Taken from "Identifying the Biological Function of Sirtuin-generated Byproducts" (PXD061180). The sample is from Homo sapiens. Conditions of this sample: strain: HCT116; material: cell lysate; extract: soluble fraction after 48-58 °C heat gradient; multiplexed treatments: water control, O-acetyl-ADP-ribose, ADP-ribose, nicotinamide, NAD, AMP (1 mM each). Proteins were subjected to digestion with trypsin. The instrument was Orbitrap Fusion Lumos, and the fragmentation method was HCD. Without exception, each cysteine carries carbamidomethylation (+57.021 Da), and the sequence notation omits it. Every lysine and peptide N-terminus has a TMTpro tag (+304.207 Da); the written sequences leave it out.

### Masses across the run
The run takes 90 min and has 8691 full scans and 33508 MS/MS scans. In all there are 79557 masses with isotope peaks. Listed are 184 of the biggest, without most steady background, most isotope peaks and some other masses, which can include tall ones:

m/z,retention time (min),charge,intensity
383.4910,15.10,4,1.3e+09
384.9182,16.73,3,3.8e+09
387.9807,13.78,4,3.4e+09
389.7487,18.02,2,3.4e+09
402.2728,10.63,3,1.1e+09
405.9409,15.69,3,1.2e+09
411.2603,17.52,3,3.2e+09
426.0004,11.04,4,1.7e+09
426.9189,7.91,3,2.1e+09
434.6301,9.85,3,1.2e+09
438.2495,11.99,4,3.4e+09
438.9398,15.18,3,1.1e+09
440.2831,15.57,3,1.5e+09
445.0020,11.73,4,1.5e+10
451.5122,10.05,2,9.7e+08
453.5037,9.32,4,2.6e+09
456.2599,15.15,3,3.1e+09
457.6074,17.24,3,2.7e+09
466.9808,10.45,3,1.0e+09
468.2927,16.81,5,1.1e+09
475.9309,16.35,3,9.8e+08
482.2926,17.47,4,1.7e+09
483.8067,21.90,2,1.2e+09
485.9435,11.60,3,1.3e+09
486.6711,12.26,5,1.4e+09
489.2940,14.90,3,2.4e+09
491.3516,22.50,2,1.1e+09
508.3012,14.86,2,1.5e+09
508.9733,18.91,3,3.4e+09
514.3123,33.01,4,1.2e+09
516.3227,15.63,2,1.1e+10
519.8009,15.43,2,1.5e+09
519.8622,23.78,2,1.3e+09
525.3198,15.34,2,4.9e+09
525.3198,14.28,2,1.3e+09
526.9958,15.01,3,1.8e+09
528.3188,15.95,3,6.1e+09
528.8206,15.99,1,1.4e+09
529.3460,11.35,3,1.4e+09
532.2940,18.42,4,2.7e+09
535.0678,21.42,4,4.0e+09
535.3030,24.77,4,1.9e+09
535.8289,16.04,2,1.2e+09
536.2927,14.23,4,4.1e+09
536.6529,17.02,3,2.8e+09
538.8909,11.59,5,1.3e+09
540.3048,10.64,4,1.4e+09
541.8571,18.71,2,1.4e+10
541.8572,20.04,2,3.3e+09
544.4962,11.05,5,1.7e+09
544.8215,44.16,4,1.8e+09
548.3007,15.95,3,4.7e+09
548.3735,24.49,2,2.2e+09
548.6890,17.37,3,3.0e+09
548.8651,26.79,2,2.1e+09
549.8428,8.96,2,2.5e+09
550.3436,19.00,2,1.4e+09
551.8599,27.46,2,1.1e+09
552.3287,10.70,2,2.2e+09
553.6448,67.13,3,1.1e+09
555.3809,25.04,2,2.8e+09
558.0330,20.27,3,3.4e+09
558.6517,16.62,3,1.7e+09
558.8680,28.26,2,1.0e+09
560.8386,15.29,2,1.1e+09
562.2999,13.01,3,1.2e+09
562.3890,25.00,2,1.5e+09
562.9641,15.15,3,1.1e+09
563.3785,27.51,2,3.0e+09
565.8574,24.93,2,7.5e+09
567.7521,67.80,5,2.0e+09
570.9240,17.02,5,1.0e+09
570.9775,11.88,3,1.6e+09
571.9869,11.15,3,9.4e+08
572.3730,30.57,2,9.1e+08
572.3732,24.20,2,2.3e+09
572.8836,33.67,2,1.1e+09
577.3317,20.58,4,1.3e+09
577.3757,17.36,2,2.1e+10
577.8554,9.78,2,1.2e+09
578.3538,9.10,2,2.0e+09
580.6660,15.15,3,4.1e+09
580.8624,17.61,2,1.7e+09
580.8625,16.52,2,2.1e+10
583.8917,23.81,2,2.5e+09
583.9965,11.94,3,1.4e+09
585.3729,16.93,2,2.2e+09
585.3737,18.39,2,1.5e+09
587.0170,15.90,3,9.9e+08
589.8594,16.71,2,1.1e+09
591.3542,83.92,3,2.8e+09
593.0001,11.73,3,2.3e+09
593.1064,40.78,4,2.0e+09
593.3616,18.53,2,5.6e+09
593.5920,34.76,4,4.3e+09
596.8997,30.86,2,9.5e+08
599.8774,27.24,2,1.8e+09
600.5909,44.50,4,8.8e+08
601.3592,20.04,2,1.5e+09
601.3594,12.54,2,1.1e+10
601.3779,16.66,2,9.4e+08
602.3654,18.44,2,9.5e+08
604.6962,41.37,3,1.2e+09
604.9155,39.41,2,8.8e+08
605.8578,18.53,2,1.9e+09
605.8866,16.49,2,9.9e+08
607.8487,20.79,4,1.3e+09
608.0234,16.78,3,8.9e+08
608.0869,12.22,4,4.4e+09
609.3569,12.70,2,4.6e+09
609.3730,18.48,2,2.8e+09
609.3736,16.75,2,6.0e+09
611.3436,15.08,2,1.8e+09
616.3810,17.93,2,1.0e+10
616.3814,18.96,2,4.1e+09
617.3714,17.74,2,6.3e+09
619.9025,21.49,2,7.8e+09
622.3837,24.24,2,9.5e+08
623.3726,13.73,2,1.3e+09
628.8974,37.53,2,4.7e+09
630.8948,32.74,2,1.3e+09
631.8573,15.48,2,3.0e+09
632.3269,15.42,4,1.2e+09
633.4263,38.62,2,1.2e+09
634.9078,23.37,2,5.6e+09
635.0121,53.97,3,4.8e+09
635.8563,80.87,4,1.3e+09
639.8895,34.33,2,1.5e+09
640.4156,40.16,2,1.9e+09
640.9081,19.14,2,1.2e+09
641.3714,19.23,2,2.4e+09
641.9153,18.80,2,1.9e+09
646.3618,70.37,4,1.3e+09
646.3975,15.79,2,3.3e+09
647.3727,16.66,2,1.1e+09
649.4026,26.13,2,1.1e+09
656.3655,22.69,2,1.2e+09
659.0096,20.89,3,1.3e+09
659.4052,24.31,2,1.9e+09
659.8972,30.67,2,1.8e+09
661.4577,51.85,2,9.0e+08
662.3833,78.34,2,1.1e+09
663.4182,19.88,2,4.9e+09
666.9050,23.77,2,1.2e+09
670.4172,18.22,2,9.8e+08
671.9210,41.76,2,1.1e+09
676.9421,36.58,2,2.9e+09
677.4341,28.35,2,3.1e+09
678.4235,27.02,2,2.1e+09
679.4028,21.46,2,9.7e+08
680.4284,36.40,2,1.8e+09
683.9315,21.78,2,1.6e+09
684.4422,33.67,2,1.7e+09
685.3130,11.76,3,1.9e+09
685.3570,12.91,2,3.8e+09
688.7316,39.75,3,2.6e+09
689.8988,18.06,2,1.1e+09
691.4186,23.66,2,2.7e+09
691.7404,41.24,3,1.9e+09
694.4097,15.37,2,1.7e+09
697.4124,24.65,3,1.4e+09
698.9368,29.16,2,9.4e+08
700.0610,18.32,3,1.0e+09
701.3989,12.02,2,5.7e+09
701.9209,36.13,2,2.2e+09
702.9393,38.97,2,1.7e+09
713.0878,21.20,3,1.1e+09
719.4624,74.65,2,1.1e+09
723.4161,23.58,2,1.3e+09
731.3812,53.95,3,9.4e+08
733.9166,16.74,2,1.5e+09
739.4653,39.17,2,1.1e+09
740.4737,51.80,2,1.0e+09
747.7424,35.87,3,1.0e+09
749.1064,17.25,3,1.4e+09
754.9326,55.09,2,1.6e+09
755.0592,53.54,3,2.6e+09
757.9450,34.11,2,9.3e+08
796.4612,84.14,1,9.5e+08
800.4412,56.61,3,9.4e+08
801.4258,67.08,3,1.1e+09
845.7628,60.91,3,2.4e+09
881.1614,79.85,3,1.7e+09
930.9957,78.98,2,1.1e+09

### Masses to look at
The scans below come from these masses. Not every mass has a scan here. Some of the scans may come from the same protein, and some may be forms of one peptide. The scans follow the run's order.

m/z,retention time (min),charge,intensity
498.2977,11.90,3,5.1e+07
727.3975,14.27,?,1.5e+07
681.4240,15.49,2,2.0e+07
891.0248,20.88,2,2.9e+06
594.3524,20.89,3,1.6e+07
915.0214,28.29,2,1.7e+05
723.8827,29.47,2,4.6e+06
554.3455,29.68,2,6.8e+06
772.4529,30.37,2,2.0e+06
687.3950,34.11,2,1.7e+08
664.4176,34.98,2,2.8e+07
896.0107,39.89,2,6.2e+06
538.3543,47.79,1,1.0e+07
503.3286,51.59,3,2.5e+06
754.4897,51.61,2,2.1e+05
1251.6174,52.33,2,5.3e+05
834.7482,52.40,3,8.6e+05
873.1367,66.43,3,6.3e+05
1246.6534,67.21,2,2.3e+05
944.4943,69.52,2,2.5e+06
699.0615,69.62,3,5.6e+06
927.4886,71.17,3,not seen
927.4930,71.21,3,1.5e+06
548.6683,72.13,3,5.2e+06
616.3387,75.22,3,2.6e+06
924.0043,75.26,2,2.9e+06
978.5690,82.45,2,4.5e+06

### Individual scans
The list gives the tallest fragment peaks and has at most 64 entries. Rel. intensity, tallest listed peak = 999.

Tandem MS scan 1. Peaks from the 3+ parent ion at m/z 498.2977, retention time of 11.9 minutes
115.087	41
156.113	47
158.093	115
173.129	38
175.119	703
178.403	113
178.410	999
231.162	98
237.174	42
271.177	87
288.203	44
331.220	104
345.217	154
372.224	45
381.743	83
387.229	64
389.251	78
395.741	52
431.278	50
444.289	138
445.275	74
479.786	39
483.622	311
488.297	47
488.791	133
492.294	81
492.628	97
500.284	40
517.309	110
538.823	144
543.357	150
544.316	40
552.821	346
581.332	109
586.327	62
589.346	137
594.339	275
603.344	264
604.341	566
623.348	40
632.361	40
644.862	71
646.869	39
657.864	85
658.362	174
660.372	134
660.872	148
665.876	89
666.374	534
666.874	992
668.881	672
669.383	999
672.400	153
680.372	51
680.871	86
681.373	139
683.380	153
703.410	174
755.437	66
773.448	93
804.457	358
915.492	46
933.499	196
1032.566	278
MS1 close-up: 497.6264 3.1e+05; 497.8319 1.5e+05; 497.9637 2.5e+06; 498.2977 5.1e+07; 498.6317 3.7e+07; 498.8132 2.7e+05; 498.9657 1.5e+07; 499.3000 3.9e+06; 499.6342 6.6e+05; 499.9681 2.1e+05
Possible peptides:
#1 RVETVSQTLR | firm, 99%
Matched peaks: 158.093 [y1-NH3] | 175.119 [y1] | 231.162 [b1++] | 271.177 [y2-NH3] | 288.203 [y2] | 345.217 [b3++] | 372.224 [y3-NH3] | 387.229 [b4-NH3++] | 389.251 [y3] | 395.741 [b4++] | 445.275 [b5++] | 479.786 [b6-H2O++] | 488.791 [b6++] | 492.294 [parent-H2O+++] | 492.628 [parent-H2O+++ iso1] | 500.284 [y4-NH3] | 517.309 [y4] | 543.357 [b2-NH3] | 552.821 [b7++] | 586.327 [y5-H2O] | 594.339 [b8-H2O++] | 603.344 [b8++] | 604.341 [y5] | 672.400 [b3-NH3] | 703.410 [y6] | 773.448 [b4-NH3] | 804.457 [y7] | 915.492 [y8-H2O] | 933.499 [y8] | 1032.566 [y9]

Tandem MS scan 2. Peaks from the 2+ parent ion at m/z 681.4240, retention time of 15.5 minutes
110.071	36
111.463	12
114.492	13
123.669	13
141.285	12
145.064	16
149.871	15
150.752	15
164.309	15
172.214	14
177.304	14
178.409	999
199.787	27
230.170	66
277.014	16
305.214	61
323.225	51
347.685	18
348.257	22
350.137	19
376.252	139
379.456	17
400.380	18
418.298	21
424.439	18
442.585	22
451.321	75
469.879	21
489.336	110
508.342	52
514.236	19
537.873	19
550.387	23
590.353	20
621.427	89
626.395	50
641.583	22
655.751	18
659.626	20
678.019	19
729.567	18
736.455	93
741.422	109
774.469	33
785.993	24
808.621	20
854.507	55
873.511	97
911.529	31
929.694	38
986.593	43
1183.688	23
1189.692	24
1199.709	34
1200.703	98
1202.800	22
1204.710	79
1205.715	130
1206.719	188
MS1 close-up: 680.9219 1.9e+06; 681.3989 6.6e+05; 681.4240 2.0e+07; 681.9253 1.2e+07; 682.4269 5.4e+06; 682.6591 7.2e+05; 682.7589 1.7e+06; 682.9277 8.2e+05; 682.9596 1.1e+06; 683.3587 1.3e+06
Possible peptides:
#1 AIHDLGK | firm, 99%
Matched peaks: 110.071 [imm(H)] | 305.214 [whole tag] | 348.257 [a1] | 376.252 [b1] | 451.321 [y1] | 489.336 [b2] | 508.342 [y2] | 621.427 [y3] | 626.395 [b3] | 736.455 [y4] | 741.422 [b4] | 854.507 [b5] | 873.511 [y5] | 911.529 [b6] | 986.593 [y6]

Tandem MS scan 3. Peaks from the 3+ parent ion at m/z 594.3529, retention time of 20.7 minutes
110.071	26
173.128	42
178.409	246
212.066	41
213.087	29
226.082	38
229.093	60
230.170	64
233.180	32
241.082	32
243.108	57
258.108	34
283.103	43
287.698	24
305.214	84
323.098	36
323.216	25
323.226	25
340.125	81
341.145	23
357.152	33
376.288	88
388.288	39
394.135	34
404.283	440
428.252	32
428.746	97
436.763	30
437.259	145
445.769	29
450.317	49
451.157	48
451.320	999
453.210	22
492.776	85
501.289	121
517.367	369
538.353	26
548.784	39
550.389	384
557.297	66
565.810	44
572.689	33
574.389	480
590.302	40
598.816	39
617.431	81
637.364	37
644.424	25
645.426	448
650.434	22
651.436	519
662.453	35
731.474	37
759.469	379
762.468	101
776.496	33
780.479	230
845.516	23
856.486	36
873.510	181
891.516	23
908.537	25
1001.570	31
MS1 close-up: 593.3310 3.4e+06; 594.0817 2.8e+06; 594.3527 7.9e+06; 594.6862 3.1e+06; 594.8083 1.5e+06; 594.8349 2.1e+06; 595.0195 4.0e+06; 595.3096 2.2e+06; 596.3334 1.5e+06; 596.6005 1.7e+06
Possible peptides:
#1 VLGANNQETVK | firm, 99%
Matched peaks: 229.093 [internal NN] | 243.108 [internal NQ] | 258.108 [internal QE] | 305.214 [whole tag] | 357.152 [internal NNQ] | 376.288 [a1] | 404.283 [b1] | 445.769 [y5-H2O++] | 451.320 [y1] | 517.367 [b2] | 550.389 [y2] | 574.389 [b3] | 617.431 [a4] | 645.426 [b4] | 651.436 [y3] | 731.474 [a5] | 759.469 [b5] | 762.468 [y4-H2O] | 780.479 [y4] | 845.516 [a6] | 856.486 [b6-NH3] | 873.510 [b6] | 891.516 [y5-NH3] | 908.537 [y5] | 1001.570 [b7]

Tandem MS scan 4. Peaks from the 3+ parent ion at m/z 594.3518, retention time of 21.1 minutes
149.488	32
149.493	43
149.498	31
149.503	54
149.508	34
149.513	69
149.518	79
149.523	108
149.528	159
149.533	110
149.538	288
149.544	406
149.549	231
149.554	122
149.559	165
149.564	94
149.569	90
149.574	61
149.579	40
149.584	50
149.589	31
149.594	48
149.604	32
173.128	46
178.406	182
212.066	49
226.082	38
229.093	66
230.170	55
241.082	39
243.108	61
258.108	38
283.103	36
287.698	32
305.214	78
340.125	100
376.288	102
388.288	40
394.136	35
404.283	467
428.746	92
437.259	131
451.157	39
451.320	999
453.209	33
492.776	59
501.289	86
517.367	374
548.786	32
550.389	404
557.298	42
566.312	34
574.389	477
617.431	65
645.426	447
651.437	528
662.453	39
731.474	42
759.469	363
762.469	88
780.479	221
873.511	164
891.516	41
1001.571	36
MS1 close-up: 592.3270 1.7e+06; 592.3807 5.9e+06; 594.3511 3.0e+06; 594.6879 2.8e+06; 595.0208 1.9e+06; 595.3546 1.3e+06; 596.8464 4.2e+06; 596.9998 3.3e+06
Same precursor as scan 3 and at about the same time. Recurring here: that scan's b4, b5, b6, b7, y1, y2, y3 and y4.
Possible peptides:
#1 VLGANNQETVK | firm, 99%
Matched peaks: 229.093 [internal NN] | 243.108 [internal NQ] | 258.108 [internal QE] | 305.214 [whole tag] | 376.288 [a1] | 404.283 [b1] | 451.320 [y1] | 517.367 [b2] | 550.389 [y2] | 574.389 [b3] | 617.431 [a4] | 645.426 [b4] | 651.437 [y3] | 731.474 [a5] | 759.469 [b5] | 762.469 [y4-H2O] | 780.479 [y4] | 873.511 [b6] | 891.516 [y5-NH3] | 1001.571 [b7]

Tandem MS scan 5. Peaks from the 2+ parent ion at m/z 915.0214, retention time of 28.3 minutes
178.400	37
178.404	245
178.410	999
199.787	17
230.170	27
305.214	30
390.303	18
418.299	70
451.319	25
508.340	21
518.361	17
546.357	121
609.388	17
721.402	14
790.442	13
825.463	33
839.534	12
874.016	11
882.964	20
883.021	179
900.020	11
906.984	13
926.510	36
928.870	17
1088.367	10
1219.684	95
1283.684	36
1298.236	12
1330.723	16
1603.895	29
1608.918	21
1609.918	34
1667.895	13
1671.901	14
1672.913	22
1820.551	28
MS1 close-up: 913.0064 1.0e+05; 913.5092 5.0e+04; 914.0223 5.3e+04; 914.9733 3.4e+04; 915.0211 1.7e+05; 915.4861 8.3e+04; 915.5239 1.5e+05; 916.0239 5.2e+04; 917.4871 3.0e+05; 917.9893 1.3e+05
Possible peptides:
#1 LQPM[Oxidation]ITSETGK | firm, 99%
Matched peaks: 305.214 [whole tag] | 390.303 [a1] | 418.299 [b1] | 451.319 [y1] | 508.340 [y2] | 518.361 [a2] | 546.357 [b2] | 609.388 [y3] | 721.402 [y4-NH3] | 790.442 [b4] | 825.463 [y5] | 839.534 [b5-CH4SO] | 883.021 [parent-CH4SO++] | 926.510 [y6] | 1219.684 [y9-CH4SO] | 1283.684 [y9]

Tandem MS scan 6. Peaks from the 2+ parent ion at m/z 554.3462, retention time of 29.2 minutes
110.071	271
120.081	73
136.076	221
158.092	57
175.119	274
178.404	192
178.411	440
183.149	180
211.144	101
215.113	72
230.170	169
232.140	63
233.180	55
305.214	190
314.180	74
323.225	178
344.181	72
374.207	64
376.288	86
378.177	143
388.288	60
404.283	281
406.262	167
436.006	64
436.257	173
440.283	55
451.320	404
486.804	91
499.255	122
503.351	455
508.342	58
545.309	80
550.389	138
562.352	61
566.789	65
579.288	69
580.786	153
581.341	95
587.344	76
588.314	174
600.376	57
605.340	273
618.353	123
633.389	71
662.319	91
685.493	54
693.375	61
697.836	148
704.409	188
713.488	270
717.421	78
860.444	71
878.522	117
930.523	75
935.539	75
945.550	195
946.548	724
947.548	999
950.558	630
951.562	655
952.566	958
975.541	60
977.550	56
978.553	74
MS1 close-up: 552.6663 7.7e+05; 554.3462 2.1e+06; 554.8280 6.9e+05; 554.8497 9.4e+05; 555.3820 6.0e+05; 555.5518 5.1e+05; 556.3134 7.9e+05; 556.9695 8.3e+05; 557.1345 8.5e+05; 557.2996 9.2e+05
Possible peptides:
#1 VVPLYGR | good, 95%
Matched peaks: 136.076 [imm(Y)] | 158.092 [y1-NH3] | 175.119 [y1] | 215.113 [y2-NH3] | 232.140 [y2] | 305.214 [whole tag] | 374.207 [internal PLY] | 376.288 [a1] | 378.177 [y3-NH3] | 404.283 [b1] | 503.351 [b2] | 588.314 [y5-NH3] | 605.340 [y5] | 685.493 [a4] | 704.409 [y6] | 713.488 [b4]

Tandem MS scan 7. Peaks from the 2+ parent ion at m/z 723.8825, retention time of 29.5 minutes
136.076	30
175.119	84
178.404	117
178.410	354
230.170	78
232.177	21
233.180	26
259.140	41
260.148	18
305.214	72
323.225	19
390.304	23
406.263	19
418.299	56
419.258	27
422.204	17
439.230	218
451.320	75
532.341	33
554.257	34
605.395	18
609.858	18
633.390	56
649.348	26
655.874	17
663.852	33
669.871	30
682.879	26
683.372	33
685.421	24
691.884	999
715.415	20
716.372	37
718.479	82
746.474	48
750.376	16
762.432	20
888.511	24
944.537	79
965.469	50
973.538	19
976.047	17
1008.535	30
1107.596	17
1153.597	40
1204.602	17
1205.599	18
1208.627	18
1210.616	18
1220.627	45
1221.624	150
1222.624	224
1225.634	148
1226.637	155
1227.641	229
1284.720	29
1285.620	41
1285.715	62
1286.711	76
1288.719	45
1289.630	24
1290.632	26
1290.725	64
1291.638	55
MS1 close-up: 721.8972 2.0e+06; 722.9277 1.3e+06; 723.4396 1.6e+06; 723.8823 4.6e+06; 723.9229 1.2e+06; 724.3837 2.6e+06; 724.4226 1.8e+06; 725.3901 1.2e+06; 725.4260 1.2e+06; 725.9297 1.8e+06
Possible peptides:
#1 LNTIM[Oxidation]DYTR | firm, 99%
Matched peaks: 136.076 [imm(Y)] | 175.119 [y1] | 259.140 [y2-NH3] | 305.214 [whole tag] | 390.304 [a1] | 418.299 [b1] | 422.204 [y3-NH3] | 439.230 [y3] | 532.341 [b2] | 554.257 [y4] | 605.395 [a3] | 633.390 [b3] | 691.884 [parent-CH4SO++] | 718.479 [a4] | 746.474 [b4] | 750.376 [y6-CH4SO] | 944.537 [b6-CH4SO] | 965.469 [y8-CH4SO] | 1008.535 [b6] | 1107.596 [b7-CH4SO] | 1153.597 [b7-H2O]

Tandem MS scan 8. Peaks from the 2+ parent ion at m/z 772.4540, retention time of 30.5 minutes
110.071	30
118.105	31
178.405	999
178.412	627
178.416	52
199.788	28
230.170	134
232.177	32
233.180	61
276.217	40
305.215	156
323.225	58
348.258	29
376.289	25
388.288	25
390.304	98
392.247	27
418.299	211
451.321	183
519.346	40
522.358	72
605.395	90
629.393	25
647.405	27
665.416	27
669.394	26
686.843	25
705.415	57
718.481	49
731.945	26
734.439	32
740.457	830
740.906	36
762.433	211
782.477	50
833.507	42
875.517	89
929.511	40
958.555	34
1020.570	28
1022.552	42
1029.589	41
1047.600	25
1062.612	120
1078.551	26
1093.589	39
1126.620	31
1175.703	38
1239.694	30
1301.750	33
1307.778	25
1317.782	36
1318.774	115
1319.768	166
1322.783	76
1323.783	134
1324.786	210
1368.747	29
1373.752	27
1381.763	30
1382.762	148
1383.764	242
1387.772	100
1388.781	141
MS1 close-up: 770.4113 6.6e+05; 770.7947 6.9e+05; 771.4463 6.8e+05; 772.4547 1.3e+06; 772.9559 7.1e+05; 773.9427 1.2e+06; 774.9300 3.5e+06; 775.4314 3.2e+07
Possible peptides:
#1 ITQDLM[Oxidation]AK | firm, 99%
Matched peaks: 305.215 [whole tag] | 390.304 [a1] | 418.299 [b1] | 451.321 [y1] | 519.346 [b2] | 522.358 [y2] | 605.395 [y3-CH4SO] | 629.393 [b3-H2O] | 647.405 [b3] | 669.394 [y3] | 718.481 [y4-CH4SO] | 734.439 [a4] | 740.457 [parent-CH4SO++] | 762.433 [b4] | 782.477 [y4] | 833.507 [y5-CH4SO] | 875.517 [b5] | 958.555 [b6-CH4SO] | 1022.552 [b6] | 1029.589 [b7-CH4SO] | 1062.612 [y7-CH4SO] | 1093.589 [b7] | 1126.620 [y7]

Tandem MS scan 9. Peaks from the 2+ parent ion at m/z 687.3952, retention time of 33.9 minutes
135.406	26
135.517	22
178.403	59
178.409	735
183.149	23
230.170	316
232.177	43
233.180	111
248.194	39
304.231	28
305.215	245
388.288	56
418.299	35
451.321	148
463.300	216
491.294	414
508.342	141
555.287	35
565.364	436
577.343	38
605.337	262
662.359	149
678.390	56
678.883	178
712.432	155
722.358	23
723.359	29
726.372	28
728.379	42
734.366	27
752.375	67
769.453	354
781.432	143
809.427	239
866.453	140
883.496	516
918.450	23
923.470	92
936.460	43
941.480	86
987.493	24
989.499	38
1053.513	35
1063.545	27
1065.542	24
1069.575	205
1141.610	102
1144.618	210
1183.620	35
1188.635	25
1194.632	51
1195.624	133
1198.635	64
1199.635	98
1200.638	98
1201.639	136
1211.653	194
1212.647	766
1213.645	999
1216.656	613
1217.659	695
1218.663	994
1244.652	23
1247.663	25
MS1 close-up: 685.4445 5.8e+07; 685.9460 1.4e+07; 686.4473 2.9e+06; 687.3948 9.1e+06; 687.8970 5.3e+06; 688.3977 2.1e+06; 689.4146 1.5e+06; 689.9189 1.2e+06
Possible peptides:
#1 WNGFGGK | firm, 99%
Matched peaks: 305.215 [whole tag] | 451.321 [y1] | 463.300 [a1] | 491.294 [b1] | 508.342 [y2] | 565.364 [y3] | 577.343 [a2] | 605.337 [b2] | 662.359 [b3] | 678.390 [parent-H2O++] | 678.883 [parent-NH3++] | 712.432 [y4] | 769.453 [y5] | 781.432 [a4] | 809.427 [b4] | 866.453 [b5] | 883.496 [y6] | 923.470 [b6]

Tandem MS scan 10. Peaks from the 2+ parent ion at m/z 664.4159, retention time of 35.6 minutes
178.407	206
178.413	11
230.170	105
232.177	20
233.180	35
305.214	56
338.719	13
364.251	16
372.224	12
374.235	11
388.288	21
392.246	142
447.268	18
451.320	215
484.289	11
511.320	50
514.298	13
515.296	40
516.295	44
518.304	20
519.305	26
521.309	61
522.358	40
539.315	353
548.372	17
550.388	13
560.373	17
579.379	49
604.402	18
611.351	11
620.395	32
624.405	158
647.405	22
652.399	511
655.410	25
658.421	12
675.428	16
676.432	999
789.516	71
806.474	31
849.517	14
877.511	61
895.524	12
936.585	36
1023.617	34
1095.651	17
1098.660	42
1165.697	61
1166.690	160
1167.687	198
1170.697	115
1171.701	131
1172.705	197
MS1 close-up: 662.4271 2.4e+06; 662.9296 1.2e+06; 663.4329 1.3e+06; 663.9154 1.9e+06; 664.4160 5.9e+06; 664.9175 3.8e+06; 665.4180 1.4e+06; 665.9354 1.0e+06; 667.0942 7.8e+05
Possible peptides:
#1 AYLPGAK | tentative, 40%
#2 ALYPGAK | speculative, 5%
#3 something unlisted | tentative, 55%
These differ by one swap of neighbours.
Matched peaks under the best match: 305.214 [whole tag] | 338.719 [y4++] | 451.320 [y1] | 511.320 [a2] | 521.309 [b2-H2O] | 522.358 [y2] | 539.315 [b2] | 579.379 [y3] | 624.405 [a3] | 652.399 [b3] | 655.410 [parent-H2O++] | 658.421 [y4-H2O] | 676.432 [y4] | 789.516 [y5] | 806.474 [b5] | 849.517 [a6] | 877.511 [b6]

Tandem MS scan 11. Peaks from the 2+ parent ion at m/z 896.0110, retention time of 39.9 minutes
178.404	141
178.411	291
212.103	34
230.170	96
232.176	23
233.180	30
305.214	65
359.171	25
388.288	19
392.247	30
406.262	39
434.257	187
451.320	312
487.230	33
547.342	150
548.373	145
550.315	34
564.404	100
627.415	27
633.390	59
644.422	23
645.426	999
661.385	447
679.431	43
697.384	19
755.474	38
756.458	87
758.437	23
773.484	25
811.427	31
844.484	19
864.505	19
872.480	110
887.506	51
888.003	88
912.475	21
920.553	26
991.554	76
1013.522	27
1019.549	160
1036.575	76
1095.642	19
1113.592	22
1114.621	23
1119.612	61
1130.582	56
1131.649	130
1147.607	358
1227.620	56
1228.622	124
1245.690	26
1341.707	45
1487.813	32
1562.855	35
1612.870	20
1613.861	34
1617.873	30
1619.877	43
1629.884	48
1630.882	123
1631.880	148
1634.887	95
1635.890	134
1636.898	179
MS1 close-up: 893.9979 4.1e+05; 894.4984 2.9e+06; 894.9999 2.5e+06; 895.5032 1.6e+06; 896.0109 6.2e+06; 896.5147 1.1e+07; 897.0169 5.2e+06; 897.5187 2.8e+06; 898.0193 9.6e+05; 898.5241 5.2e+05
Possible peptides:
#1 SGTFNTTVDIK | good, 90%
Matched peaks: 305.214 [whole tag] | 392.247 [b1] | 451.320 [y1] | 550.315 [b3] | 564.404 [y2] | 679.431 [y3] | 697.384 [b4] | 811.427 [b5] | 887.506 [parent-NH3++] | 888.003 [parent-NH3++ iso1] | 912.475 [b6] | 1013.522 [b7] | 1227.620 [b9]

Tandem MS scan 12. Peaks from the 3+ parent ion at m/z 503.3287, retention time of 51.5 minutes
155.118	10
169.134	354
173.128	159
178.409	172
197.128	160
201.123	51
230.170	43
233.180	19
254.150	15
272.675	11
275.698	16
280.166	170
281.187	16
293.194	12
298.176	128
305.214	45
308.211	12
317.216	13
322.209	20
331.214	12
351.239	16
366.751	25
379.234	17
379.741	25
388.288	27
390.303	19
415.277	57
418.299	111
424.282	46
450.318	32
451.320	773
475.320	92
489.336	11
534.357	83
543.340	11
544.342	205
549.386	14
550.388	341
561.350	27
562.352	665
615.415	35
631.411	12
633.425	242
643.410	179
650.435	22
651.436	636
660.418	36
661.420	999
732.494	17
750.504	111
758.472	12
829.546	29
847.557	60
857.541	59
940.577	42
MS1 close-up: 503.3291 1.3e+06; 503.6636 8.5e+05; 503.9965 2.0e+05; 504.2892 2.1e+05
Possible peptides:
#1 LGSVPVTVK | firm, 99%
Matched peaks: 169.134 [internal VP-CO] | 173.128 [internal VT-CO] | 197.128 [internal VP] | 201.123 [internal VT] | 275.698 [y2++] | 280.166 [internal PVT-H2O] | 298.176 [internal PVT] | 305.214 [whole tag] | 317.216 [y3-H2O++] | 366.751 [y4-H2O++] | 390.303 [a1] | 415.277 [y5-H2O++] | 418.299 [b1] | 424.282 [y5++] | 451.320 [y1] | 475.320 [b2] | 534.357 [a3] | 544.342 [b3-H2O] | 550.388 [y2] | 562.352 [b3] | 633.425 [y3-H2O] | 643.410 [b4-H2O] | 651.436 [y3] | 661.420 [b4] | 732.494 [y4-H2O] | 750.504 [y4] | 758.472 [b5] | 829.546 [y5-H2O] | 847.557 [y5] | 857.541 [b6] | 940.577 [b7-H2O]

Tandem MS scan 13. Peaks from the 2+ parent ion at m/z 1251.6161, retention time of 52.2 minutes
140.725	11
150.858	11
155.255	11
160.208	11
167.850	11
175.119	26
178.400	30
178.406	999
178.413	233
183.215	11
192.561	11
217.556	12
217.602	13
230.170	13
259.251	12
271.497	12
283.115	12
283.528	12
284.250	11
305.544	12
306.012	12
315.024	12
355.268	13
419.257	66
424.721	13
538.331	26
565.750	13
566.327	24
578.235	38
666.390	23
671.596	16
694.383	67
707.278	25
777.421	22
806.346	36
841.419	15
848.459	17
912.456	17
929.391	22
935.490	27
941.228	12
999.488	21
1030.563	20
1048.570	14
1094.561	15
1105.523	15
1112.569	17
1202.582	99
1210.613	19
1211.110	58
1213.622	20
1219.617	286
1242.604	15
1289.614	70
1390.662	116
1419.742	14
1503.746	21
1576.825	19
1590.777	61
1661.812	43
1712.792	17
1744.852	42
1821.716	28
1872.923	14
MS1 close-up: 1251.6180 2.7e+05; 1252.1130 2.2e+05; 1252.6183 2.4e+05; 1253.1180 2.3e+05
Possible peptides:
#1 NFQM[Oxidation]ASITSPSLVVECGGER | firm, 99%
Matched peaks: 175.119 [y1] | 419.257 [b1] | 538.331 [a2] | 566.327 [b2] | 578.235 [y5] | 666.390 [a3] | 694.383 [b3] | 707.278 [y6] | 777.421 [b4-CH4SO] | 806.346 [y7] | 841.419 [b4] | 848.459 [b5-CH4SO] | 912.456 [b5] | 935.490 [b6-CH4SO] | 999.488 [b6] | 1048.570 [b7-CH4SO] | 1094.561 [b7-H2O] | 1105.523 [y10] | 1112.569 [b7] | 1202.582 [y11] | 1213.622 [b8] | 1219.617 [parent-CH4SO++] | 1242.604 [parent-H2O++] | 1289.614 [y12] | 1390.662 [y13] | 1503.746 [y14] | 1590.777 [y15] | 1661.812 [y16] | 1744.852 [y17-CH4SO]

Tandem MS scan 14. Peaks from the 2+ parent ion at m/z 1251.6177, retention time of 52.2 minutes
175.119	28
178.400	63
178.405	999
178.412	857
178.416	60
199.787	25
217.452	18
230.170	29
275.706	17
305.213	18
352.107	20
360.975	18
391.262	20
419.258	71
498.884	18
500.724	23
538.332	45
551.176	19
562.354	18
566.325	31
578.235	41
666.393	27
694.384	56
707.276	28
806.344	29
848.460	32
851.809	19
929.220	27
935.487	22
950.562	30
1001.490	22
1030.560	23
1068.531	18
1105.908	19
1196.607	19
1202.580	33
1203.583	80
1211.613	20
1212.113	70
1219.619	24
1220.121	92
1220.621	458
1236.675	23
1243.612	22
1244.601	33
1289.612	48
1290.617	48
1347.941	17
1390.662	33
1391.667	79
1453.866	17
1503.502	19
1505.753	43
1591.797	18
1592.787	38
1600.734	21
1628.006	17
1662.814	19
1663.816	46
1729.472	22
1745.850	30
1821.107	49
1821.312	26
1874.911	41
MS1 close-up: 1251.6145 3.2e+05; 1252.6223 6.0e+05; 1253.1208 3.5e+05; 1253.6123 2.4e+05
The same precursor as scan 13 and at about the same time. Recurring here: scan 13's b3, y1, y5, y6, y7, y11, y12 and y13.
Possible peptides:
#1 NFQM[Oxidation]ASITSPSLVVECGGER | good, 90%
Matched peaks: 175.119 [y1] | 305.213 [whole tag] | 391.262 [a1] | 419.258 [b1] | 538.332 [a2] | 566.325 [b2] | 578.235 [y5] | 666.393 [a3] | 694.384 [b3] | 707.276 [y6] | 806.344 [y7] | 848.460 [b5-CH4SO] | 935.487 [b6-CH4SO] | 1202.580 [y11] | 1219.619 [parent-CH4SO++] | 1289.612 [y12] | 1290.617 [y12 iso1] | 1390.662 [y13]

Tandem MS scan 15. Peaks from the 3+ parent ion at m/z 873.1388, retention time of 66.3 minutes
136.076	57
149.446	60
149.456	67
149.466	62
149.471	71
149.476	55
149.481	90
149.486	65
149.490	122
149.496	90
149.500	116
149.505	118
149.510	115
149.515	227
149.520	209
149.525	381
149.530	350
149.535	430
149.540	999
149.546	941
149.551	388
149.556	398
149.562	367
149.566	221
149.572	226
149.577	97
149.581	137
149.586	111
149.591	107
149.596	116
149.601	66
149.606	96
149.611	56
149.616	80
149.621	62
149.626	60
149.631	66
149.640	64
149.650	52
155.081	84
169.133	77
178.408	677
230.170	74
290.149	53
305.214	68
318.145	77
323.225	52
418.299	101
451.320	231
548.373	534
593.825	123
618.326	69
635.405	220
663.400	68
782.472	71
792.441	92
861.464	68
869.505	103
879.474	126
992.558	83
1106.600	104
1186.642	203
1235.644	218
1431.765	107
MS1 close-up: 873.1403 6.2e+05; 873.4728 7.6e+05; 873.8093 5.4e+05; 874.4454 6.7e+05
Possible peptides:
#1 LSGTESLNEPVPGYSFSPK | firm, 99%
Matched peaks: 136.076 [imm(Y)] | 305.214 [whole tag] | 318.145 [internal PGY] | 418.299 [b1] | 451.320 [y1] | 548.373 [y2] | 593.825 [y8++] | 635.405 [y3] | 663.400 [b4] | 782.472 [y4] | 792.441 [b5] | 861.464 [b6-H2O] | 869.505 [y5] | 879.474 [b6] | 992.558 [b7] | 1106.600 [b8] | 1186.642 [y8] | 1235.644 [b9] | 1431.765 [b11]

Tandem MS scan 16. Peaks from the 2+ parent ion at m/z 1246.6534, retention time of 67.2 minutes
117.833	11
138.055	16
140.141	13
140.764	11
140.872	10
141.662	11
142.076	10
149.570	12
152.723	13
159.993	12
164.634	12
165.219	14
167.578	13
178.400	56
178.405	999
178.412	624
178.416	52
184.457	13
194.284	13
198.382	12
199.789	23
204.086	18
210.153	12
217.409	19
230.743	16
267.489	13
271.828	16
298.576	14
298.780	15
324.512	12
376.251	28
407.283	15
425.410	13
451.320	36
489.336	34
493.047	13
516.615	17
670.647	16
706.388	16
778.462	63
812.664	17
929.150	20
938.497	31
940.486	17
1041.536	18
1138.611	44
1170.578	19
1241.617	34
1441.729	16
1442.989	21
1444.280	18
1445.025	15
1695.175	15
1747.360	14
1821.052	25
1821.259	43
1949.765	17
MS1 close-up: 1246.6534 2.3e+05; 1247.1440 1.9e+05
Possible peptides:
#1 AIQCYTEAISLCPTEK | good, 90%
Matched peaks: 376.251 [b1] | 451.320 [y1] | 489.336 [b2] | 778.462 [y4] | 938.497 [y5] | 940.486 [b5] | 1041.536 [b6] | 1138.611 [y7] | 1170.578 [b7] | 1241.617 [b8] | 1441.729 [b10]

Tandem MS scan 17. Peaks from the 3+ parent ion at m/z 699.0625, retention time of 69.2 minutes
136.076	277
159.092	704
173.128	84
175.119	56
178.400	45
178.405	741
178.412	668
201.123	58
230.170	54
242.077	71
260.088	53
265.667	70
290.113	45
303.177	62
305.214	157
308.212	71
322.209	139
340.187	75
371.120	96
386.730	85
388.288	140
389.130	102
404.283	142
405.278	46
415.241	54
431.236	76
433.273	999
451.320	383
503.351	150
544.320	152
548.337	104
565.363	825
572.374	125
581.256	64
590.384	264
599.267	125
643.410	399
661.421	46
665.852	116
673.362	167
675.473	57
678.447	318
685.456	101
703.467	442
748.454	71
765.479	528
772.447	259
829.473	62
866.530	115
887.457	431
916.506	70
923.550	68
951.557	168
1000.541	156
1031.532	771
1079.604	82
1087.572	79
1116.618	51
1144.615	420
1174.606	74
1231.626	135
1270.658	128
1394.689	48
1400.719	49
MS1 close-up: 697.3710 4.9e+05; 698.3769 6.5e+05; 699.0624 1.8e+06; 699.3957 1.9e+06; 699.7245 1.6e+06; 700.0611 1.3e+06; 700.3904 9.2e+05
Possible peptides:
#1 QPLEGSDLWSLNK | firm, 99%
Matched peaks: 159.092 [imm(W)] | 173.128 [internal SL-CO] | 201.123 [internal SL] | 242.077 [internal GSD-H2O] | 260.088 [internal GSD] | 305.214 [whole tag] | 340.187 [internal PLE] | 389.130 [internal EGSD] | 405.278 [a1] | 433.273 [b1] | 451.320 [y1] | 548.337 [y2-NH3] | 565.363 [y2] | 599.267 [internal PLEGSD] | 643.410 [b3] | 661.421 [y3-NH3] | 678.447 [y3] | 748.454 [y4-NH3] | 765.479 [y4] | 772.447 [b4] | 829.473 [b5] | 916.506 [b6] | 951.557 [y5] | 1031.532 [b7] | 1116.618 [a8] | 1144.615 [b8]
Likely also present: VVSIYGSSIDVELQQR, charge 3, m/z 699.72; its peaks: 175.119 [y1] | 303.177 [y2] | 431.236 [y3] | 503.351 [b2] | 544.320 [y4] | 590.384 [b3] | 673.362 [y5] | 703.467 [b4] | 866.530 [b5] | 887.457 [y7] | 923.550 [b6] | 1000.541 [y8] | 1087.572 [y9] | 1174.606 [y10] | 1231.626 [y11] | 1394.689 [y12]

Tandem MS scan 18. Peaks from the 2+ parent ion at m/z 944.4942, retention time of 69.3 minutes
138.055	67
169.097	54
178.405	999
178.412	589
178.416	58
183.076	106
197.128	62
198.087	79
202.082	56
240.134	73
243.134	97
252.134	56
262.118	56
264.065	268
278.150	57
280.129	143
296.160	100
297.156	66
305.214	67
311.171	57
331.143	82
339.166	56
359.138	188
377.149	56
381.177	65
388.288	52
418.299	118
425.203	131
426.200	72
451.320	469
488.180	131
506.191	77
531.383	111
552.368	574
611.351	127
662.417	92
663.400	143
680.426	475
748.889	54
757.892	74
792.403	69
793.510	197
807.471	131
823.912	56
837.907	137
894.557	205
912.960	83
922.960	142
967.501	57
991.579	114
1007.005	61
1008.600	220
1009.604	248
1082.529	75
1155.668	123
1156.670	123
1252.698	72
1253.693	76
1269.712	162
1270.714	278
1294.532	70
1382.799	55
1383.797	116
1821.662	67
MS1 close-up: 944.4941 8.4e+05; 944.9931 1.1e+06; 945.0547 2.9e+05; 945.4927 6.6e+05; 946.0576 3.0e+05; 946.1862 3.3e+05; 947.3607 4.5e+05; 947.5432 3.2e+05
Possible peptides: unidentified

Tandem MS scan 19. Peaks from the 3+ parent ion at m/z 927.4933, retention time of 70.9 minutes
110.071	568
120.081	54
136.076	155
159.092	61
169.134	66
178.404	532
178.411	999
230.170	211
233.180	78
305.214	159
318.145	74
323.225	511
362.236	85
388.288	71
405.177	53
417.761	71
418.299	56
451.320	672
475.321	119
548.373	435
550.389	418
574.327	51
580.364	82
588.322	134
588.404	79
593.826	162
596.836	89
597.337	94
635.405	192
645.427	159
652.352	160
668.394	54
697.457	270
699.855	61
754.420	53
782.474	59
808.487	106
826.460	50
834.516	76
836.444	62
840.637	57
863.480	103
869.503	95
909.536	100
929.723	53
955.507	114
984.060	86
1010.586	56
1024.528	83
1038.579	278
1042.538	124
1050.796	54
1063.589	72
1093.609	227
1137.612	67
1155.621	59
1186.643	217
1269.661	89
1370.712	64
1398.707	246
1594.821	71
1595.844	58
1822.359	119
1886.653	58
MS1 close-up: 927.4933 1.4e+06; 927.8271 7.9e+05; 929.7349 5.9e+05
Relative to scan 15, this peptide measures about 163.06 Da heavier. Recurring here: scan 15's y1, y2, y3, y4, y5, y8 and y8++. Shifted by that mass: that scan's b4 to 826.460 (b5 here), b5 to 955.507 (b6 here), b6 to 1042.538 (b7 here), b7 to 1155.621 (b8 here), b8 to 1269.661 (b9 here).
Possible peptides:
#1 YLSGTESLNEPVPGYSFSPK | firm, 98%
Matched peaks: 120.081 [imm(F)] | 136.076 [imm(Y)] | 305.214 [whole tag] | 318.145 [internal PGY] | 405.177 [internal PGYS] | 451.320 [y1] | 548.373 [y2] | 593.826 [y8++] | 635.405 [y3] | 668.394 [b3] | 782.474 [y4] | 826.460 [b5] | 869.503 [y5] | 955.507 [b6] | 1024.528 [b7-H2O] | 1042.538 [b7] | 1137.612 [b8-H2O] | 1155.621 [b8] | 1186.643 [y8] | 1269.661 [b9] | 1370.712 [a10] | 1398.707 [b10] | 1594.821 [b12]

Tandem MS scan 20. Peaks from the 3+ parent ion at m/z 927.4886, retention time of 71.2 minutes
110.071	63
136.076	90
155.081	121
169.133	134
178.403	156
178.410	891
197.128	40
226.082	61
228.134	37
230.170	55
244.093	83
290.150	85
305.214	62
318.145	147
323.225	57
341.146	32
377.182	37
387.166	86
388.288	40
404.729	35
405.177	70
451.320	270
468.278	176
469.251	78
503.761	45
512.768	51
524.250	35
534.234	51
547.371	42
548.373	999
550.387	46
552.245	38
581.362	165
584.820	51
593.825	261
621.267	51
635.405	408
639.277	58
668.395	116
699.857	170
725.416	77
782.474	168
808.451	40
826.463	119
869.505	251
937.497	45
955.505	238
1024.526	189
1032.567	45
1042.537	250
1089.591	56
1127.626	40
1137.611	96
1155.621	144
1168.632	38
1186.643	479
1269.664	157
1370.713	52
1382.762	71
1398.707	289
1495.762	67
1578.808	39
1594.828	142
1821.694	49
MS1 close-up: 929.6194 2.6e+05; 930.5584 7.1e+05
Same precursor as scan 19 and at about the same time. Shared peaks include scan 19's b12, y1, y2, y3, y4, y5, y8 and y8++.
Possible peptides:
#1 YLSGTESLNEPVPGYSFSPK | good, 90%
Matched peaks: 136.076 [imm(Y)] | 155.081 [internal PG] | 169.133 [internal PV-CO] | 197.128 [internal PV] | 226.082 [internal NE-H2O] | 228.134 [internal LN] | 244.093 [internal NE] | 305.214 [whole tag] | 318.145 [internal PGY] | 341.146 [internal NEP] | 405.177 [internal PGYS] | 451.320 [y1] | 468.278 [b1] | 548.373 [y2] | 552.245 [internal PGYSF] | 581.362 [b2] | 584.820 [y8-H2O++] | 593.825 [y8++] | 635.405 [y3] | 639.277 [internal PGYSFS] | 668.395 [b3] | 725.416 [b4] | 782.474 [y4] | 808.451 [b5-H2O] | 826.463 [b5] | 869.505 [y5] | 937.497 [b6-H2O] | 955.505 [b6] | 1024.526 [b7-H2O] | 1032.567 [y6] | 1042.537 [b7] | 1089.591 [y7] | 1127.626 [a8] | 1137.611 [b8-H2O] | 1155.621 [b8] | 1168.632 [y8-H2O] | 1186.643 [y8] | 1269.664 [b9] | 1370.713 [a10] | 1382.762 [y10] | 1398.707 [b10] | 1495.762 [b11] | 1594.828 [b12]

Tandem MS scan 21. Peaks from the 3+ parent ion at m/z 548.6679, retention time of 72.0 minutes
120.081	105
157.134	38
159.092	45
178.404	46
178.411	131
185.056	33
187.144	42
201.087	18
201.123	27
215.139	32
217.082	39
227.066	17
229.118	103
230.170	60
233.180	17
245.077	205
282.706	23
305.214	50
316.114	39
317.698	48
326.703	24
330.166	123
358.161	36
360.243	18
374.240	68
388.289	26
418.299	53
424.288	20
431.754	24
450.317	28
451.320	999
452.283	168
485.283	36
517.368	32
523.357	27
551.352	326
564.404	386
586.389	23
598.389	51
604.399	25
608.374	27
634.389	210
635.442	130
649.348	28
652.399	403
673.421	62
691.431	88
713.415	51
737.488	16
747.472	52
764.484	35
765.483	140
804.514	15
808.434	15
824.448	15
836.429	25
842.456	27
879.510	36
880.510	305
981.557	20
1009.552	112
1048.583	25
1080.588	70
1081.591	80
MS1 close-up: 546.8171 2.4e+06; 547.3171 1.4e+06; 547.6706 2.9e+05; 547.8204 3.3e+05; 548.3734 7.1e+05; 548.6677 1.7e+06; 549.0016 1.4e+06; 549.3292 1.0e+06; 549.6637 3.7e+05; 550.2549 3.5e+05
Possible peptides:
#1 FVTLDEAIK | firm, 99%
Matched peaks: 120.081 [imm(F)] | 187.144 [internal TL-CO] | 201.087 [internal EA] | 201.123 [internal VT] | 215.139 [internal TL] | 217.082 [internal DE-CO] | 227.066 [internal DE-H2O] | 229.118 [internal LD] | 245.077 [internal DE] | 282.706 [y2++] | 305.214 [whole tag] | 316.114 [internal DEA] | 330.166 [internal TLD] | 358.161 [internal LDE] | 424.288 [a1] | 451.320 [y1] | 452.283 [b1] | 523.357 [a2] | 551.352 [b2] | 564.404 [y2] | 634.389 [b3-H2O] | 635.442 [y3] | 652.399 [b3] | 737.488 [a4] | 747.472 [b4-H2O] | 764.484 [y4] | 765.483 [b4] | 879.510 [y5] | 880.510 [b5] | 981.557 [a6] | 1009.552 [b6] | 1080.588 [b7] | 1081.591 [b7 iso1]

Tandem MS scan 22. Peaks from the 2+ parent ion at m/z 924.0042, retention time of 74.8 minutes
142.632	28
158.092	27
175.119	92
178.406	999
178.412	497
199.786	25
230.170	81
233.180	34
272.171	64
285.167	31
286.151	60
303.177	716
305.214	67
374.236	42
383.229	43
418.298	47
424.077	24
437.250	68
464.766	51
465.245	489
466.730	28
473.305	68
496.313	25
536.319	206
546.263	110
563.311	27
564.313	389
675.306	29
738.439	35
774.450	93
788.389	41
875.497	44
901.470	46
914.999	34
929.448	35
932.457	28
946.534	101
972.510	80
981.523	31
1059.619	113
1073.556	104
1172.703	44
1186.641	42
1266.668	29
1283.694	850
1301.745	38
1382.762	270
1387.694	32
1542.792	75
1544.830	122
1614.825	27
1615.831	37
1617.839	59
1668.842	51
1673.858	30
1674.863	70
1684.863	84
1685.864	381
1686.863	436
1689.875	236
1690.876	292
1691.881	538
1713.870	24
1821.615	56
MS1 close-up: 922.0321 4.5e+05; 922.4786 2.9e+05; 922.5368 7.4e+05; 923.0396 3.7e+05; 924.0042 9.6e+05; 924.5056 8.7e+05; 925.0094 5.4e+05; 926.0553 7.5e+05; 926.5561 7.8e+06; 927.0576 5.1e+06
Possible peptides:
#1 CVPLTALLEQDQR | firm, 99%
Matched peaks: 158.092 [y1-NH3] | 175.119 [y1] | 285.167 [y2-H2O] | 286.151 [y2-NH3] | 303.177 [y2] | 305.214 [whole tag] | 383.229 [internal PLTA] | 437.250 [a1] | 465.245 [b1] | 496.313 [internal PLTAL] | 536.319 [a2] | 546.263 [y4] | 564.313 [b2] | 675.306 [y5] | 774.450 [b4] | 788.389 [y6] | 875.497 [b5] | 901.470 [y7] | 914.999 [parent-H2O++] | 946.534 [b6] | 972.510 [y8] | 1059.619 [b7] | 1073.556 [y9] | 1172.703 [b8] | 1186.641 [y10] | 1266.668 [y11-NH3] | 1283.694 [y11] | 1301.745 [b9] | 1382.762 [y12] | 1544.830 [b11]

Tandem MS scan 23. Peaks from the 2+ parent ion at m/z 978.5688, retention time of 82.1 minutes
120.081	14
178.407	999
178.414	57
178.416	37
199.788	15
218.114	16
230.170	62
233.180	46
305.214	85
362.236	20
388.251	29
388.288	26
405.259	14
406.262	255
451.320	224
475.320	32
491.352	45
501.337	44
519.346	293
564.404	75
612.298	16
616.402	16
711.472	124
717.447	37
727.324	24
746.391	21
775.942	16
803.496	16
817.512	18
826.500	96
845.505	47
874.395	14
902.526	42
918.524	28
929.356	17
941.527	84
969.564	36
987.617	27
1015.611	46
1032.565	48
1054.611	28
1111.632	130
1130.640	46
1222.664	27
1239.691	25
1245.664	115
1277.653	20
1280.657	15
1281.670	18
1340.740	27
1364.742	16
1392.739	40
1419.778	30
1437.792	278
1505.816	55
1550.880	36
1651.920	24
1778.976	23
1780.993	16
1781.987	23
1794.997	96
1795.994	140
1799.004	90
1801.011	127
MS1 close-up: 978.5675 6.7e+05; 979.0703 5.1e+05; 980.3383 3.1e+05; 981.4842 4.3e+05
Possible peptides:
#1 TLPTQGIDDFLK | firm, 99%
Matched peaks: 120.081 [imm(F)] | 305.214 [whole tag] | 406.262 [b1] | 451.320 [y1] | 491.352 [a2] | 501.337 [b2-H2O] | 519.346 [b2] | 564.404 [y2] | 612.298 [internal PTQGID] | 616.402 [b3] | 711.472 [y3] | 717.447 [b4] | 775.942 [y11++] | 817.512 [a5] | 826.500 [y4] | 845.505 [b5] | 902.526 [b6] | 941.527 [y5] | 969.564 [parent-H2O++] | 987.617 [a7] | 1015.611 [b7] | 1054.611 [y6] | 1111.632 [y7] | 1130.640 [b8] | 1222.664 [y8-NH3] | 1239.691 [y8] | 1245.664 [b9] | 1340.740 [y9] | 1364.742 [a10] | 1392.739 [b10] | 1419.778 [y10-H2O] | 1437.792 [y10] | 1505.816 [b11] | 1550.880 [y11]

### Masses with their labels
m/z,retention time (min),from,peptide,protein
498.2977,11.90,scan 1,RVETVSQTLR,ARHGAP18
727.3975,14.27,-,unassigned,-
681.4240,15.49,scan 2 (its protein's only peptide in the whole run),AIHDLGK,HTATIP2 (rests on one peptide)
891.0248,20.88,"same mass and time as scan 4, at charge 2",VLGANNQETVK,CWF19L1
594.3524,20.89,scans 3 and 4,VLGANNQETVK,CWF19L1
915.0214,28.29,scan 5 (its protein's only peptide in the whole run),LQPM[Oxidation]ITSETGK,SRF (rests on one peptide)
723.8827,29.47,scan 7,LNTIM[Oxidation]DYTR,ABCC1 (or a close relative)
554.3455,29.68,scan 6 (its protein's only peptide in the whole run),VVPLYGR,RNF5 (rests on one peptide)
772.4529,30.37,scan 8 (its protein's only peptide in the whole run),ITQDLM[Oxidation]AK,SFSWAP (rests on one peptide)
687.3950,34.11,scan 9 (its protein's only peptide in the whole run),WNGFGGK,NUDT1 (rests on one peptide)
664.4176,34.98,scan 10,AYLPGAK (only a guess),-
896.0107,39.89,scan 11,SGTFNTTVDIK,OPA1
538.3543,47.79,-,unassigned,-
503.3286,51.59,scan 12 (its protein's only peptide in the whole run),LGSVPVTVK,TCAF1 (rests on one peptide)
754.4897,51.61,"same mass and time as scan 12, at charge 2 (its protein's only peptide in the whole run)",LGSVPVTVK,TCAF1 (rests on one peptide)
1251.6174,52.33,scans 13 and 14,NFQM[Oxidation]ASITSPSLVVECGGER,MYOF
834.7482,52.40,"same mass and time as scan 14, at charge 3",NFQM[Oxidation]ASITSPSLVVECGGER,MYOF
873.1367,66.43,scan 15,LSGTESLNEPVPGYSFSPK,CWF19L1
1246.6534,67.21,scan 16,AIQCYTEAISLCPTEK,TOMM70
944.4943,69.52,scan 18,unassigned,-
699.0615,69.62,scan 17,QPLEGSDLWSLNK,ABCC1
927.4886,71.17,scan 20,YLSGTESLNEPVPGYSFSPK,CWF19L1
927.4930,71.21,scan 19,YLSGTESLNEPVPGYSFSPK,CWF19L1
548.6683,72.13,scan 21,FVTLDEAIK,ATP6V1D
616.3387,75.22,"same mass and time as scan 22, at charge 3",CVPLTALLEQDQR,ARHGAP18
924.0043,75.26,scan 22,CVPLTALLEQDQR,ARHGAP18
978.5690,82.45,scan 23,TLPTQGIDDFLK,CYP4F11

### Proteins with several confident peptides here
- Scans 1 and 22: 2 peptides of Rho GTPase-activating protein 18 (ARHGAP18, Q8N392). These scans cover residues 151-160 and 323-335 of its 663 residues.
- Scans 3, 4, 15, 19 and 20: 3 peptides of CWF19-like protein 1 (CWF19L1, Q69YN2). These scans cover residues 69-79 and 112-131 of its 538 residues.
- Scans 7 and 17: 2 peptides of Multidrug resistance-associated protein 1 (ABCC1, P33527). These scans cover residues 234-246 and 1488-1496 of its 1531 residues. 1 of the peptides could also come from a close relative.